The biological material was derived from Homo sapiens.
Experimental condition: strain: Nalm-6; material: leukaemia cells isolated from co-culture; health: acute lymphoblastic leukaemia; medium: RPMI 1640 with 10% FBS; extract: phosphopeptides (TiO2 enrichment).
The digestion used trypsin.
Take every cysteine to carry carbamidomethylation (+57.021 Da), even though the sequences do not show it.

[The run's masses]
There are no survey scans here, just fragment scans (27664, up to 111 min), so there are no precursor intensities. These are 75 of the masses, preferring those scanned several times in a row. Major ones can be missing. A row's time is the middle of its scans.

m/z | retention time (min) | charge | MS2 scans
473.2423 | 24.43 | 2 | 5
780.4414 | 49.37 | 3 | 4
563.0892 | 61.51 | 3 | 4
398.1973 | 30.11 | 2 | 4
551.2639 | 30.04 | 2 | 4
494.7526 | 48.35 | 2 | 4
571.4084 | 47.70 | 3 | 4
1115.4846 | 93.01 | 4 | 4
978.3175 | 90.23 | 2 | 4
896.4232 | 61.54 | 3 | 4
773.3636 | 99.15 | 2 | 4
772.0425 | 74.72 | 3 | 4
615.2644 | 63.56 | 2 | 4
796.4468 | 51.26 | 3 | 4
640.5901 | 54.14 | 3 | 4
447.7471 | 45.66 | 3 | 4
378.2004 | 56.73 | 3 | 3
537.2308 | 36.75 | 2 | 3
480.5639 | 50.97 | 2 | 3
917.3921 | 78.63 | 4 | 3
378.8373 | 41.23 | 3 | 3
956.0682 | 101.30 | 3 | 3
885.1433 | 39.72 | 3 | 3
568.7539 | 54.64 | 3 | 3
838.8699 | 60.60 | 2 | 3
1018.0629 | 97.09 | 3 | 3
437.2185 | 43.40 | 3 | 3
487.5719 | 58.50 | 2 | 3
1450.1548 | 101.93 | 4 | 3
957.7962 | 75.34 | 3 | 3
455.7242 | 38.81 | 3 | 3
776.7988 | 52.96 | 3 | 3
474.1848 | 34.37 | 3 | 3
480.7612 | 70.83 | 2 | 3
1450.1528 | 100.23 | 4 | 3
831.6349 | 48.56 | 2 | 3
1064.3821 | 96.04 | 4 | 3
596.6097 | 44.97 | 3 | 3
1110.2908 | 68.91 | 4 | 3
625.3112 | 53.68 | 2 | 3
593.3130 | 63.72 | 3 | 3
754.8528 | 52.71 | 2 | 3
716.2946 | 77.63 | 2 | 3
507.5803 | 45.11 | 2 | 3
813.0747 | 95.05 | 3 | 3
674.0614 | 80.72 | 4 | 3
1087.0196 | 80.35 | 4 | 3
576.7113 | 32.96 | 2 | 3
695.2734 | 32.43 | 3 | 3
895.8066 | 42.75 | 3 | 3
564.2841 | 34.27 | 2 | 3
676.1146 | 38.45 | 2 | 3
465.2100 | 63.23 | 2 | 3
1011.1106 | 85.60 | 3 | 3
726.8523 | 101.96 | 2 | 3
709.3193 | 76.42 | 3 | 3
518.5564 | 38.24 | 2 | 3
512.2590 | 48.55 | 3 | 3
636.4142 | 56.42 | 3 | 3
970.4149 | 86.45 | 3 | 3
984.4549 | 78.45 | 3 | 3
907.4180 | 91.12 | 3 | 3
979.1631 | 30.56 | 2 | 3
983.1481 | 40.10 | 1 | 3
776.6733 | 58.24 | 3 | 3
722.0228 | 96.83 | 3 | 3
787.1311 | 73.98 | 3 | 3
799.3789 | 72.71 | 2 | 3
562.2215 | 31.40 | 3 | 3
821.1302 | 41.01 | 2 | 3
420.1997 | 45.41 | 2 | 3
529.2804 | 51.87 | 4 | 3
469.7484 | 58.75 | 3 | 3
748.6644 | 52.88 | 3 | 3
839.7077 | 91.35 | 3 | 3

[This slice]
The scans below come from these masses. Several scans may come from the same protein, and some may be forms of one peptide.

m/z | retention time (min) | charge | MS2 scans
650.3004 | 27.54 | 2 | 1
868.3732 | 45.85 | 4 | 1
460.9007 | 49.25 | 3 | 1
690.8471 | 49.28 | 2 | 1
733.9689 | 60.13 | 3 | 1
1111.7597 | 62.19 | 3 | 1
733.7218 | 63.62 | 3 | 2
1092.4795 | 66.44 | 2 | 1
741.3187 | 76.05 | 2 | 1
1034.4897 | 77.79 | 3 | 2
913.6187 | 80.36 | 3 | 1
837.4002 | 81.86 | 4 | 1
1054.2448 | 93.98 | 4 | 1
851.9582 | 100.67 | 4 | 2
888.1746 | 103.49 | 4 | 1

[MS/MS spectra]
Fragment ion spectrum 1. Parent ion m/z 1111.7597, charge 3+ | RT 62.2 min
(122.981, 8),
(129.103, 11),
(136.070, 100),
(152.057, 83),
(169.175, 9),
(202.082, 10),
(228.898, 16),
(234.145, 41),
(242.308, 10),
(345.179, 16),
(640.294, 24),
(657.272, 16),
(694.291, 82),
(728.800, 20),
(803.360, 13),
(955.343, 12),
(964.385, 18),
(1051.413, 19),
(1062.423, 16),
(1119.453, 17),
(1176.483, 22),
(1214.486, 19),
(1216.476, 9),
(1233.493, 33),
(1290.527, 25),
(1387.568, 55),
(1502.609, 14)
Matched peaks: 234.15 y2; 640.29 y5; 803.36 y6; 1062.42 y9; 1119.45 y10; 1176.48 y11; 1233.49 y12; 1290.53 y13; 1387.57 y14; 694.29 y14++; 657.27 b6; 964.39 b9; 1051.41 b10; 1214.49 b11; 1502.61 b14; 129.10 y1-H2O; 345.18 y3-H2O; 1216.48 y12-NH3; 728.80 y15-H3PO4++; 202.08 internal SN
ID: GYNHGQGSYSYSNSYNS(+79.97)PGGGGGSDYNYESK - 0.80; or GYNHGQGSYSYSNS(+79.97)YNSPGGGGGSDYNYESK - 0.10; or GYNHGQGSYSYS(+79.97)NSYNSPGGGGGSDYNYESK - 0.05
The fragments leave the site open.

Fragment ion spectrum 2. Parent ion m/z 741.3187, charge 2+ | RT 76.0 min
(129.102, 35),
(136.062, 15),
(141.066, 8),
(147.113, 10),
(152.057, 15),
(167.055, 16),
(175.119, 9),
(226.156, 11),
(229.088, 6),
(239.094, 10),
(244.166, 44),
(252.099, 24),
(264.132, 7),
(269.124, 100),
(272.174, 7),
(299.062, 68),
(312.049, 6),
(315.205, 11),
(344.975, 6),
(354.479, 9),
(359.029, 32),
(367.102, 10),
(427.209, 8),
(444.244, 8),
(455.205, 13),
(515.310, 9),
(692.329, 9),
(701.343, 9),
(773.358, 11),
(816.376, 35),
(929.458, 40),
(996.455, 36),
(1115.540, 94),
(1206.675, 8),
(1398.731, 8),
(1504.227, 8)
Matched peaks: 147.11 y1; 244.17 y2; 315.21 y3; 444.24 y4; 701.34 y6; 816.38 y7; 929.46 y8; 1115.54 y9; 367.10 b3; 129.10 y1-H2O; 226.16 y2-H2O; 141.07 b2-H3PO4; 269.12 b3-H3PO4; 455.21 b4-H3PO4; 692.33 precursor-H3PO4++
ID: S(+79.97)AQWLDQEEAPK - 0.99

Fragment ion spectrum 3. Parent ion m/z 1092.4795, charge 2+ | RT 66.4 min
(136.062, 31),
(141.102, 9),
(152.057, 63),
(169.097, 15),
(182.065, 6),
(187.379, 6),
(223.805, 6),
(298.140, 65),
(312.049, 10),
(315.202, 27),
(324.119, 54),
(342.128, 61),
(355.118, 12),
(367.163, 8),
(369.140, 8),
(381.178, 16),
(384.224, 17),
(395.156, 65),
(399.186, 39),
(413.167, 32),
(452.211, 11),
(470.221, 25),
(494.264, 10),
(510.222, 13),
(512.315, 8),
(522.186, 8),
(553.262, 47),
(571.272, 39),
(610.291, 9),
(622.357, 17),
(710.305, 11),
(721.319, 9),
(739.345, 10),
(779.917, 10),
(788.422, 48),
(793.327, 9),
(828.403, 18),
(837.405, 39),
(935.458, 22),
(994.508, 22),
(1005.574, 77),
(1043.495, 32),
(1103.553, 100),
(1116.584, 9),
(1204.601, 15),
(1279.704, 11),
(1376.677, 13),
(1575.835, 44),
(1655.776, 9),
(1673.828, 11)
Matched peaks: 315.20 y3; 610.29 y5; 739.35 y6; 935.46 y8; 1103.55 y10; 1204.60 y11; 1376.68 y13; 1673.83 y16; 837.41 y16++; 384.22 y4-H3PO4; 512.32 y5-H3PO4; 721.32 y6-H2O; 1005.57 y10-H3PO4; 1575.84 y16-H3PO4; 1655.78 y16-H2O; 788.42 y16-H3PO4++; 828.40 y16-H2O++; 342.13 b3-H3PO4; 413.17 b4-H3PO4; 510.22 b5-H3PO4; 710.31 b7-H3PO4; 1043.50 precursor-H3PO4++; 141.10 internal AP-CO; 169.10 internal AP; 298.14 internal PAE; 399.19 internal ETAP; 470.22 internal PAETA; 494.26 internal PAPVE; 571.27 internal PAETAT; 622.36 internal PAPVEK
ID: (+42.01)-S(+79.97)ETAPAETATPAPVEKS(+79.97)PAK - 0.85; or (+42.01)-SET(+79.97)APAETATPAPVEKS(+79.97)PAK - 0.10
The fragments leave the site open.

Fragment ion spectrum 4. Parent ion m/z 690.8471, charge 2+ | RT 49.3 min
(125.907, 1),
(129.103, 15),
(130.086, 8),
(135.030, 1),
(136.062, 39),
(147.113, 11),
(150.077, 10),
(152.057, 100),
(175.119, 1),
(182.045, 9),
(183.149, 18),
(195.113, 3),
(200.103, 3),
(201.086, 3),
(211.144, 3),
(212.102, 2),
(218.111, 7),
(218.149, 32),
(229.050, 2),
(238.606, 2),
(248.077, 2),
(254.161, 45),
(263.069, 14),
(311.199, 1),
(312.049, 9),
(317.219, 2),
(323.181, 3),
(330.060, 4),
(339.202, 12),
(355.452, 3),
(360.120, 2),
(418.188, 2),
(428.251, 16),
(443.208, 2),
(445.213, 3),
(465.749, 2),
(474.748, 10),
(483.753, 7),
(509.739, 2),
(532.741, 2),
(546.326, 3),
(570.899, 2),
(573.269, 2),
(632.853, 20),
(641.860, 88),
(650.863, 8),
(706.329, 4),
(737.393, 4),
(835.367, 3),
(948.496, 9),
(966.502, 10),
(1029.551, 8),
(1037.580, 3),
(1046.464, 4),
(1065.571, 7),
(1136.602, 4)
Matched peaks: 147.11 y1; 218.15 y2; 317.22 y3; 546.33 y5; 254.16 b2; 706.33 b6; 835.37 b7; 418.19 b7++; 532.74 b9++; 129.10 y1-H2O; 130.09 y1-NH3; 1029.55 y10-H3PO4; 323.18 b3-H3PO4; 737.39 b7-H3PO4; 966.50 b9-H3PO4; 1046.46 b9-H2O; 483.75 b9-H3PO4++; 1065.57 b10-H3PO4; 573.27 b10-H2O++; 1136.60 b11-H3PO4; 641.86 precursor-H3PO4++; 201.09 internal AE
ID: RPS(+79.97)TIAEQTVAK - 0.65; or RPST(+79.97)IAEQTVAK - 0.30
The fragments leave the site open.

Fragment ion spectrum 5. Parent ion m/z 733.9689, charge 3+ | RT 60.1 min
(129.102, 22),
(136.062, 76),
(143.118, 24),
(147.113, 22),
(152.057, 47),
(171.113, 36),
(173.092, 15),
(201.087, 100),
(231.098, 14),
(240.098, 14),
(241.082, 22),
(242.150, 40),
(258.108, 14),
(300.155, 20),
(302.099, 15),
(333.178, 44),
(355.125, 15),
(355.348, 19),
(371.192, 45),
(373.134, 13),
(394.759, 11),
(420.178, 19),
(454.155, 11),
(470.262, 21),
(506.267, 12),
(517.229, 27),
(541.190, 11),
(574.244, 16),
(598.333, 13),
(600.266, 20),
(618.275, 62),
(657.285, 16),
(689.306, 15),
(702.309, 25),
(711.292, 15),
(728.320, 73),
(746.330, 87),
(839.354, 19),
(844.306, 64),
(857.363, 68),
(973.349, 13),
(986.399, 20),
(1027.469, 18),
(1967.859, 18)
Matched peaks: 147.11 y1; 333.18 y3; 844.31 y8; 973.35 y9; 171.11 b2; 242.15 b3; 371.19 b4; 470.26 b5; 1027.47 b10; 129.10 y1-H2O; 517.23 y5-H3PO4; 618.28 y6-H3PO4; 689.31 y7-H3PO4; 746.33 y8-H3PO4; 143.12 a2; 173.09 internal AT; 201.09 internal AE; 240.10 internal GEA-H2O; 258.11 internal GEA; 300.16 internal AEV; 302.10 internal DGE; 373.13 internal DGEA
ID: GLAEVQQDGEAEEGATS(+79.97)DGEK - 0.95

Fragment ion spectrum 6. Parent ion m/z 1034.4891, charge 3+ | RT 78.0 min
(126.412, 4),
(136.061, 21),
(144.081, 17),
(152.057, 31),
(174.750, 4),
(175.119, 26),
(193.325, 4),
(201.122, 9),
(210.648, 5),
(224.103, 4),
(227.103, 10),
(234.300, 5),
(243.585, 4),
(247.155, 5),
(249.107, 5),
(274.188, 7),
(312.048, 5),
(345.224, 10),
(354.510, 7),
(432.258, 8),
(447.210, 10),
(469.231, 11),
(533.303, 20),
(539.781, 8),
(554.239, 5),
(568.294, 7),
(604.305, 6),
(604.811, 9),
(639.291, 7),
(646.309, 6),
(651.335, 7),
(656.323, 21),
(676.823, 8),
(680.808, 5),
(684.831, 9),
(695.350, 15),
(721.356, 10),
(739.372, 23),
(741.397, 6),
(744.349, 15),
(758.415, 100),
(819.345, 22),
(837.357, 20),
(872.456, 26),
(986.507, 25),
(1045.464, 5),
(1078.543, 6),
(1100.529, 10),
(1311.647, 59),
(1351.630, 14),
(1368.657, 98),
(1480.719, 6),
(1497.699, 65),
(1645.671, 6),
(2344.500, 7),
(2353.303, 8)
Matched peaks: 175.12 y1; 274.19 y2; 345.22 y3; 432.26 y4; 533.30 y5; 758.42 y7; 872.46 y8; 986.51 y9; 1100.53 y10; 1311.65 y12; 656.32 y12++; 1368.66 y13; 684.83 y13++; 1497.70 y14; 837.36 b8; 741.40 y7-NH3; 1351.63 y13-NH3; 224.10 b3-H3PO4; 739.37 b8-H3PO4; 819.35 b8-H2O; 1078.54 b11-H3PO4; 539.78 b11-H3PO4++; 604.31 b12-H3PO4++; 744.35 b14-H2O++; 201.12 internal VT; 227.10 internal PE; 469.23 internal PEIE; 568.29 internal PEIEV; 604.81 b12-H3PO4++ M+1
ID: S(+79.97)PGSNSKVPEIEVTVEGPNNNNPQTSAVR - 0.60; or SPGS(+79.97)NSKVPEIEVTVEGPNNNNPQTSAVR - 0.20; or SPGSNS(+79.97)KVPEIEVTVEGPNNNNPQTSAVR - 0.20
The fragments leave the site open.

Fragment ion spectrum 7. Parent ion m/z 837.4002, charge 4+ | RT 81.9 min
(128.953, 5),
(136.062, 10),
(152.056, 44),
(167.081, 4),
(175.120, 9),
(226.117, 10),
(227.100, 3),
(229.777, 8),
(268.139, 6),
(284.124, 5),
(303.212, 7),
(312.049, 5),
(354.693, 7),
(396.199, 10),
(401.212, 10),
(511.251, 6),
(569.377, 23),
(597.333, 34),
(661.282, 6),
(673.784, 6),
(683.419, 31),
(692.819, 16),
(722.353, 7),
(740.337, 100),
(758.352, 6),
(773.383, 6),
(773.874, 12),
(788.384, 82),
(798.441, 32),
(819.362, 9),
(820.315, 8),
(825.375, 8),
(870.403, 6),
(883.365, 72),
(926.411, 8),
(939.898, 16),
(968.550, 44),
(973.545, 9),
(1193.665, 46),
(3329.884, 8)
Matched peaks: 175.12 y1; 569.38 y5; 683.42 y6; 798.44 y7; 968.55 y9; 1193.67 y11; 597.33 y11++; 268.14 b2; 396.20 b3; 883.37 b16++; 939.90 b17++; 692.82 b13-H3PO4++; 226.12 internal QP; 284.12 internal PGE; 511.25 internal PQGLD
ID: (-17.03)-QRQPPGTQQSHSS(+79.97)PGEITSSPQGLDNPALLR - 0.45; or (-17.03)-QRQPPGTQQS(+79.97)HSSPGEITSSPQGLDNPALLR - 0.15; or (-17.03)-QRQPPGTQQSHS(+79.97)SPGEITSSPQGLDNPALLR - 0.15; or (-17.03)-QRQPPGT(+79.97)QQSHSSPGEITSSPQGLDNPALLR - 0.10
The fragments leave the site open.

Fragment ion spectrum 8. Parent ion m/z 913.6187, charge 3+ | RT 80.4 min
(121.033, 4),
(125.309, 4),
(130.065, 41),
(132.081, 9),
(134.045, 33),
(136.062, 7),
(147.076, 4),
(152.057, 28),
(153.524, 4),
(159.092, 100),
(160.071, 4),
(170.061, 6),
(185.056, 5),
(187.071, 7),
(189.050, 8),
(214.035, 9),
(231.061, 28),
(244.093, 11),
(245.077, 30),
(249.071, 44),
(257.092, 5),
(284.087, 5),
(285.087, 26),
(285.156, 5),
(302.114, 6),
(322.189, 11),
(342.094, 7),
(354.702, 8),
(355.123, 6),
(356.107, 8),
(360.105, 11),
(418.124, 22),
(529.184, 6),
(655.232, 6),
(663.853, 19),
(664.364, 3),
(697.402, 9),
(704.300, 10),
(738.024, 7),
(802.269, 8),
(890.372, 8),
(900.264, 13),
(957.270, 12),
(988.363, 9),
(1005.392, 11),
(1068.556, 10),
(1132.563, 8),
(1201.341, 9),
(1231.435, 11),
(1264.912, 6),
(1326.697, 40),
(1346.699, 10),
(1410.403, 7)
Matched peaks: 134.05 y1; 249.07 y2; 322.19 b3; 900.26 b7; 957.27 b8; 1201.34 b10; 231.06 y2-H2O; 802.27 b7-H3PO4; 1231.44 b11-H3PO4; 244.09 internal AGD; 342.09 internal DED-H2O; 360.11 internal DED; 159.09 imm. W
ID: AIHS(+79.97)S(+79.97)DEGEDQAGDEDEDDEWDD - 0.90

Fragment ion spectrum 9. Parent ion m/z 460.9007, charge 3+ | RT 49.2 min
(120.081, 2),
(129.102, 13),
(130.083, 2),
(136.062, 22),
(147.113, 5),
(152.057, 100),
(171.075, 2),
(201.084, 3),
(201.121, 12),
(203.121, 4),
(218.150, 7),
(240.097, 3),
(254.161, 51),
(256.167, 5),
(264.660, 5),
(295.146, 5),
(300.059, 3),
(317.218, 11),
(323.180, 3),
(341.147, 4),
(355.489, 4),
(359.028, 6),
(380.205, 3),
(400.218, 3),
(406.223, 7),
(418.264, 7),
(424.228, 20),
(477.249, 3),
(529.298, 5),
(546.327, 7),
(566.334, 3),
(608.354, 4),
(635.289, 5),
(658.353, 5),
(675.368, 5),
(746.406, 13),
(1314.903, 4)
Matched peaks: 147.11 y1; 218.15 y2; 317.22 y3; 418.26 y4; 546.33 y5; 675.37 y6; 746.41 y7; 254.16 b2; 635.29 b5; 129.10 y1-H2O; 201.12 y2-NH3; 529.30 y5-NH3; 264.66 y5-H2O++; 323.18 b3-H3PO4; 424.23 b4-H3PO4; 608.35 b6-H3PO4; 400.22 internal QTVA
ID: RPS(+79.97)TIAEQTVAK - 0.85; or RPST(+79.97)IAEQTVAK - 0.15
The fragments leave the site open.

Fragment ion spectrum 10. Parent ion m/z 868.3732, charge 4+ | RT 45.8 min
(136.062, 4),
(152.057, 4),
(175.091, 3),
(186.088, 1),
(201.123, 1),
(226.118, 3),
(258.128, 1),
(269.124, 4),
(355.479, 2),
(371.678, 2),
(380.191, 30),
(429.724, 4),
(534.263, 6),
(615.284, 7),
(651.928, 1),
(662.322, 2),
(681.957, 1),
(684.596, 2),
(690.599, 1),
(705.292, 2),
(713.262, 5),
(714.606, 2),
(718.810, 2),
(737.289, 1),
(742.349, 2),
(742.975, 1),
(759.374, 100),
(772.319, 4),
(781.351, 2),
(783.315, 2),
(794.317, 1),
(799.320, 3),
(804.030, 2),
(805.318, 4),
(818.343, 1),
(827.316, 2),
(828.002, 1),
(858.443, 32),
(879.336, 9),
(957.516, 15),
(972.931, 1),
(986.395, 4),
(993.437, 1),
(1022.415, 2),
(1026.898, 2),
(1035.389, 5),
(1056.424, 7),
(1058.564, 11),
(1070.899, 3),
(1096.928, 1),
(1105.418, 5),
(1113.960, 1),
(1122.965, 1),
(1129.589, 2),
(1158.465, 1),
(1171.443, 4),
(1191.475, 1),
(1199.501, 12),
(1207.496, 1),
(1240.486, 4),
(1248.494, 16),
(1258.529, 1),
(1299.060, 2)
Matched peaks: 534.26 y5; 662.32 y6; 759.37 y7; 380.19 y7++; 858.44 y8; 429.72 y8++; 957.52 y9; 1058.56 y10; 1129.59 y11; 713.26 b6; 1035.39 b19++; 690.60 b19+++; 1070.90 b20++; 1171.44 b22++; 742.35 y7-NH3; 371.68 y7-NH3++; 615.28 b6-H3PO4; 879.34 b8-H3PO4; 986.40 b19-H3PO4++; 1105.42 b21-H2O++; 186.09 internal NA; 201.12 internal TV; 226.12 internal PQ; 269.12 internal GPN
ID: SSSQRS(+79.97)PS(+79.97)PGPNHTSNSSNASNATVVPQNSSAR - 0.35; or S(+79.97)SSQRSPS(+79.97)PGPNHTSNSSNASNATVVPQNSSAR - 0.10; or SS(+79.97)SQRSPS(+79.97)PGPNHTSNSSNASNATVVPQNSSAR - 0.10; or SSS(+79.97)QRSPS(+79.97)PGPNHTSNSSNASNATVVPQNSSAR - 0.10
The fragments leave the site open.

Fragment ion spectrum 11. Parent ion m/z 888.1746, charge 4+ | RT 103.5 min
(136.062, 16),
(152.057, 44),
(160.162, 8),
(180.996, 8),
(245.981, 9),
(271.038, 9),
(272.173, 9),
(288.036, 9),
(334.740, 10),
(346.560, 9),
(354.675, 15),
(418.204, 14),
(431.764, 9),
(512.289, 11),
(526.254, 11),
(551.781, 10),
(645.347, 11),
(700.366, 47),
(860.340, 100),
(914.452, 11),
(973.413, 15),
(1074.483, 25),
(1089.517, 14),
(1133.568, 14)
Matched peaks: 418.20 y3; 860.34 y7; 973.41 y8; 1074.48 y9; 512.29 b5-H3PO4
ID: KINSS(+79.97)PNVNTTASGVEDLNIIQVTIPDDDNER at M+1 - 0.35; or KINS(+79.97)SPNVNTTASGVEDLNIIQVTIPDDDNER at M+1 - 0.10; or KINSSPNVNTTAS(+79.97)GVEDLNIIQVTIPDDDNER at M+1 - 0.05
The fragments leave the site open.

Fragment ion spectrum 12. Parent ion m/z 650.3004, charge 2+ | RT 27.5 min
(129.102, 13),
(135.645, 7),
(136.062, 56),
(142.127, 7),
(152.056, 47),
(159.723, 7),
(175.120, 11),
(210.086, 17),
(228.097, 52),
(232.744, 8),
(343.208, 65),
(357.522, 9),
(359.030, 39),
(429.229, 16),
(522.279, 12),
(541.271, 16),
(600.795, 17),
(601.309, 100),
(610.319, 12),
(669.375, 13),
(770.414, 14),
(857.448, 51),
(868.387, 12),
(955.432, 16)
Matched peaks: 175.12 y1; 343.21 y3; 868.39 y7; 955.43 y8; 541.27 y5-H3PO4; 669.38 y6-H3PO4; 770.41 y7-H3PO4; 857.45 y8-H3PO4; 429.23 y8-H3PO4++; 522.28 y10-H3PO4++; 228.10 b3-H2O; 601.31 precursor-H3PO4++
ID: ASSVSTKES(+79.97)PAR - 0.99

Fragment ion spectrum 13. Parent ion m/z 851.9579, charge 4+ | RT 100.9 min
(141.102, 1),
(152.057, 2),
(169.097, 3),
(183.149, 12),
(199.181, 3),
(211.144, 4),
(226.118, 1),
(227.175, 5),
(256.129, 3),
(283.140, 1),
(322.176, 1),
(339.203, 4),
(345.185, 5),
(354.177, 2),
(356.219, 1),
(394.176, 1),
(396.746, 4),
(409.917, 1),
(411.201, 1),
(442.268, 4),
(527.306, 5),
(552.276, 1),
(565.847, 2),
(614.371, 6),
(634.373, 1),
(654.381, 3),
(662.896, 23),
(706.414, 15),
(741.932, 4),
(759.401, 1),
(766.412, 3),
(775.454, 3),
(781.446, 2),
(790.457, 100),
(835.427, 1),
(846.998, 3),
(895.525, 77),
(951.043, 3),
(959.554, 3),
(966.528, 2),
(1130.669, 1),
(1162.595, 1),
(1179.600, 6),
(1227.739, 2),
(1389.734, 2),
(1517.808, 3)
Matched peaks: 396.75 y7++; 1130.67 y10; 565.85 y10++; 1227.74 y11; 614.37 y11++; 409.92 y11+++; 662.90 y12++; 442.27 y12+++; 706.41 y13++; 741.93 y14++; 790.46 y15++; 527.31 y15+++; 847.00 y16++; 895.53 y17++; 959.55 y18++; 227.18 b2; 356.22 b3; 766.41 b7; 966.53 b9; 775.45 y7-NH3; 654.38 y12-NH3++; 781.45 y15-H2O++; 951.04 y18-NH3++; 835.43 b8-H2O; 1179.60 b12-H3PO4; 1389.73 b14-H3PO4; 1517.81 b15-H3PO4; 199.18 a2; 141.10 internal PA-CO; 169.10 internal PA; 183.15 internal PL-CO; 211.14 internal PL; 226.12 internal PQ; 256.13 internal PAS; 283.14 internal GPQ; 339.20 internal PLQ; 354.18 internal PQQ; 411.20 internal GPQQ
ID: ILEGPQQSLSGS(+79.97)PLQPIPASPPPQIPPGLRPR - 0.70; or ILEGPQQSLS(+79.97)GSPLQPIPASPPPQIPPGLRPR - 0.20
The fragments leave the site open.

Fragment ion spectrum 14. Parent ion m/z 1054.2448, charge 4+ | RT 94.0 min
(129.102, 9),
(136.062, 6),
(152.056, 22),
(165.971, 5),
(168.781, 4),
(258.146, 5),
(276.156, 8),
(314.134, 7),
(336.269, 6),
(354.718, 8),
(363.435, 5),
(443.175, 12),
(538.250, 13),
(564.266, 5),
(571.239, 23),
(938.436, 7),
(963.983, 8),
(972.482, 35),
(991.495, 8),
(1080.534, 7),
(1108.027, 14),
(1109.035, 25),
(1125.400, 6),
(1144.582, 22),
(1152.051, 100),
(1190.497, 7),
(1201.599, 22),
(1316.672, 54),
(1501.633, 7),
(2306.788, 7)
Matched peaks: 276.16 y2; 538.25 y4; 938.44 y8; 1316.67 y12; 972.48 y18++; 1152.05 y22++; 1201.60 y23++; 129.10 y1-H2O; 258.15 y2-H2O; 963.98 y18-NH3++; 1144.58 b10-H3PO4; 314.13 internal PSE; 443.18 internal PSEE; 571.24 internal PSEEQ
ID: LS(+79.97)AEYEKVELPSEEQVSGSQGPSEEKPAPLATEVFDEK - 0.40; or LSAEYEKVELPS(+79.97)EEQVSGSQGPSEEKPAPLATEVFDEK - 0.20
The fragments leave the site open.

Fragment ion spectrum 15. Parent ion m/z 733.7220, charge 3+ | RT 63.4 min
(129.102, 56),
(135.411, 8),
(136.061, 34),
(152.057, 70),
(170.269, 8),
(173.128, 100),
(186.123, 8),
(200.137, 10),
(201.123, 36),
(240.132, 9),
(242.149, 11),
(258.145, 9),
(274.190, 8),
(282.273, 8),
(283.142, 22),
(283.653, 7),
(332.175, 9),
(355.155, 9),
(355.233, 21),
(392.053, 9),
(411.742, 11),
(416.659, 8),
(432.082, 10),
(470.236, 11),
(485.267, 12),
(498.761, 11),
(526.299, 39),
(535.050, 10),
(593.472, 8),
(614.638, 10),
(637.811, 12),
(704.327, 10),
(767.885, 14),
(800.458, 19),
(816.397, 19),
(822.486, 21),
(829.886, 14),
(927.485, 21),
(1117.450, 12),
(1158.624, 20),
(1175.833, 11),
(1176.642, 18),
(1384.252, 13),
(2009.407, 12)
Matched peaks: 526.30 y5; 822.49 y8; 411.74 y8++; 637.81 y12++; 201.12 b2; 258.15 b3; 485.27 b5; 129.10 y1-H2O; 1176.64 y12-H3PO4; 240.13 b3-H2O; 173.13 a2; 355.23 internal ILQ
ID: SLGNILQAKPTSS(+79.97)PAKGPPQK - 0.60; or SLGNILQAKPTS(+79.97)SPAKGPPQK - 0.15; or SLGNILQAKPT(+79.97)SSPAKGPPQK - 0.10
The fragments leave the site open.

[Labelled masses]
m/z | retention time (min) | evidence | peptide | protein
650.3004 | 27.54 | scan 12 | ASSVSTKES(+79.97)PAR | TCOF1
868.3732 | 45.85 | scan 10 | SSSQRS(+79.97)PS(+79.97)PGPNHTSNSSNASNATVVPQNSSAR (only a guess) | WAC, if the peptide is right
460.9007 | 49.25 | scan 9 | RPS(+79.97)TIAEQTVAK (site uncertain) | SIK2
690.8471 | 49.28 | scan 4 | RPS(+79.97)TIAEQTVAK (site uncertain) | SIK2
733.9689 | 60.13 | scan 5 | GLAEVQQDGEAEEGATS(+79.97)DGEK | AKAP12
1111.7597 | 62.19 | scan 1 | GYNHGQGSYSYSNSYNS(+79.97)PGGGGGSDYNYESK (site uncertain) | ILF3
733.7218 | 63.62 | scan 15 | SLGNILQAKPTSS(+79.97)PAKGPPQK (site uncertain) | TCOF1
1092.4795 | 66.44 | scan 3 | (+42.01)-S(+79.97)ETAPAETATPAPVEKS(+79.97)PAK (site uncertain) | H1-5
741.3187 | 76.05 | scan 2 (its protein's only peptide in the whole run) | S(+79.97)AQWLDQEEAPK | SETMAR (rests on one peptide)
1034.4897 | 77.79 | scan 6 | S(+79.97)PGSNSKVPEIEVTVEGPNNNNPQTSAVR (site uncertain) | GTF2I
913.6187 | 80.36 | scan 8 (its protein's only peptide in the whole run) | AIHS(+79.97)S(+79.97)DEGEDQAGDEDEDDEWDD | WAS (rests on one peptide)
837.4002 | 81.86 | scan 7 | (-17.03)-QRQPPGTQQSHSS(+79.97)PGEITSSPQGLDNPALLR (site uncertain) | DDI2
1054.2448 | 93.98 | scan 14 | LS(+79.97)AEYEKVELPSEEQVSGSQGPSEEKPAPLATEVFDEK (only a guess) | AKAP12, if the peptide is right
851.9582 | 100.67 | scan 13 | ILEGPQQSLSGS(+79.97)PLQPIPASPPPQIPPGLRPR (site uncertain) | POLR1G
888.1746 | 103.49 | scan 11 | KINSS(+79.97)PNVNTTASGVEDLNIIQVTIPDDDNER at M+1 (only a guess) | GTF2I, if the peptide is right

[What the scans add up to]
- Scans 12 and 15: 2 peptides of Treacle protein (TCOF1, Q13428). These scans cover residues 225-236 and 571-591 of its 1488 residues.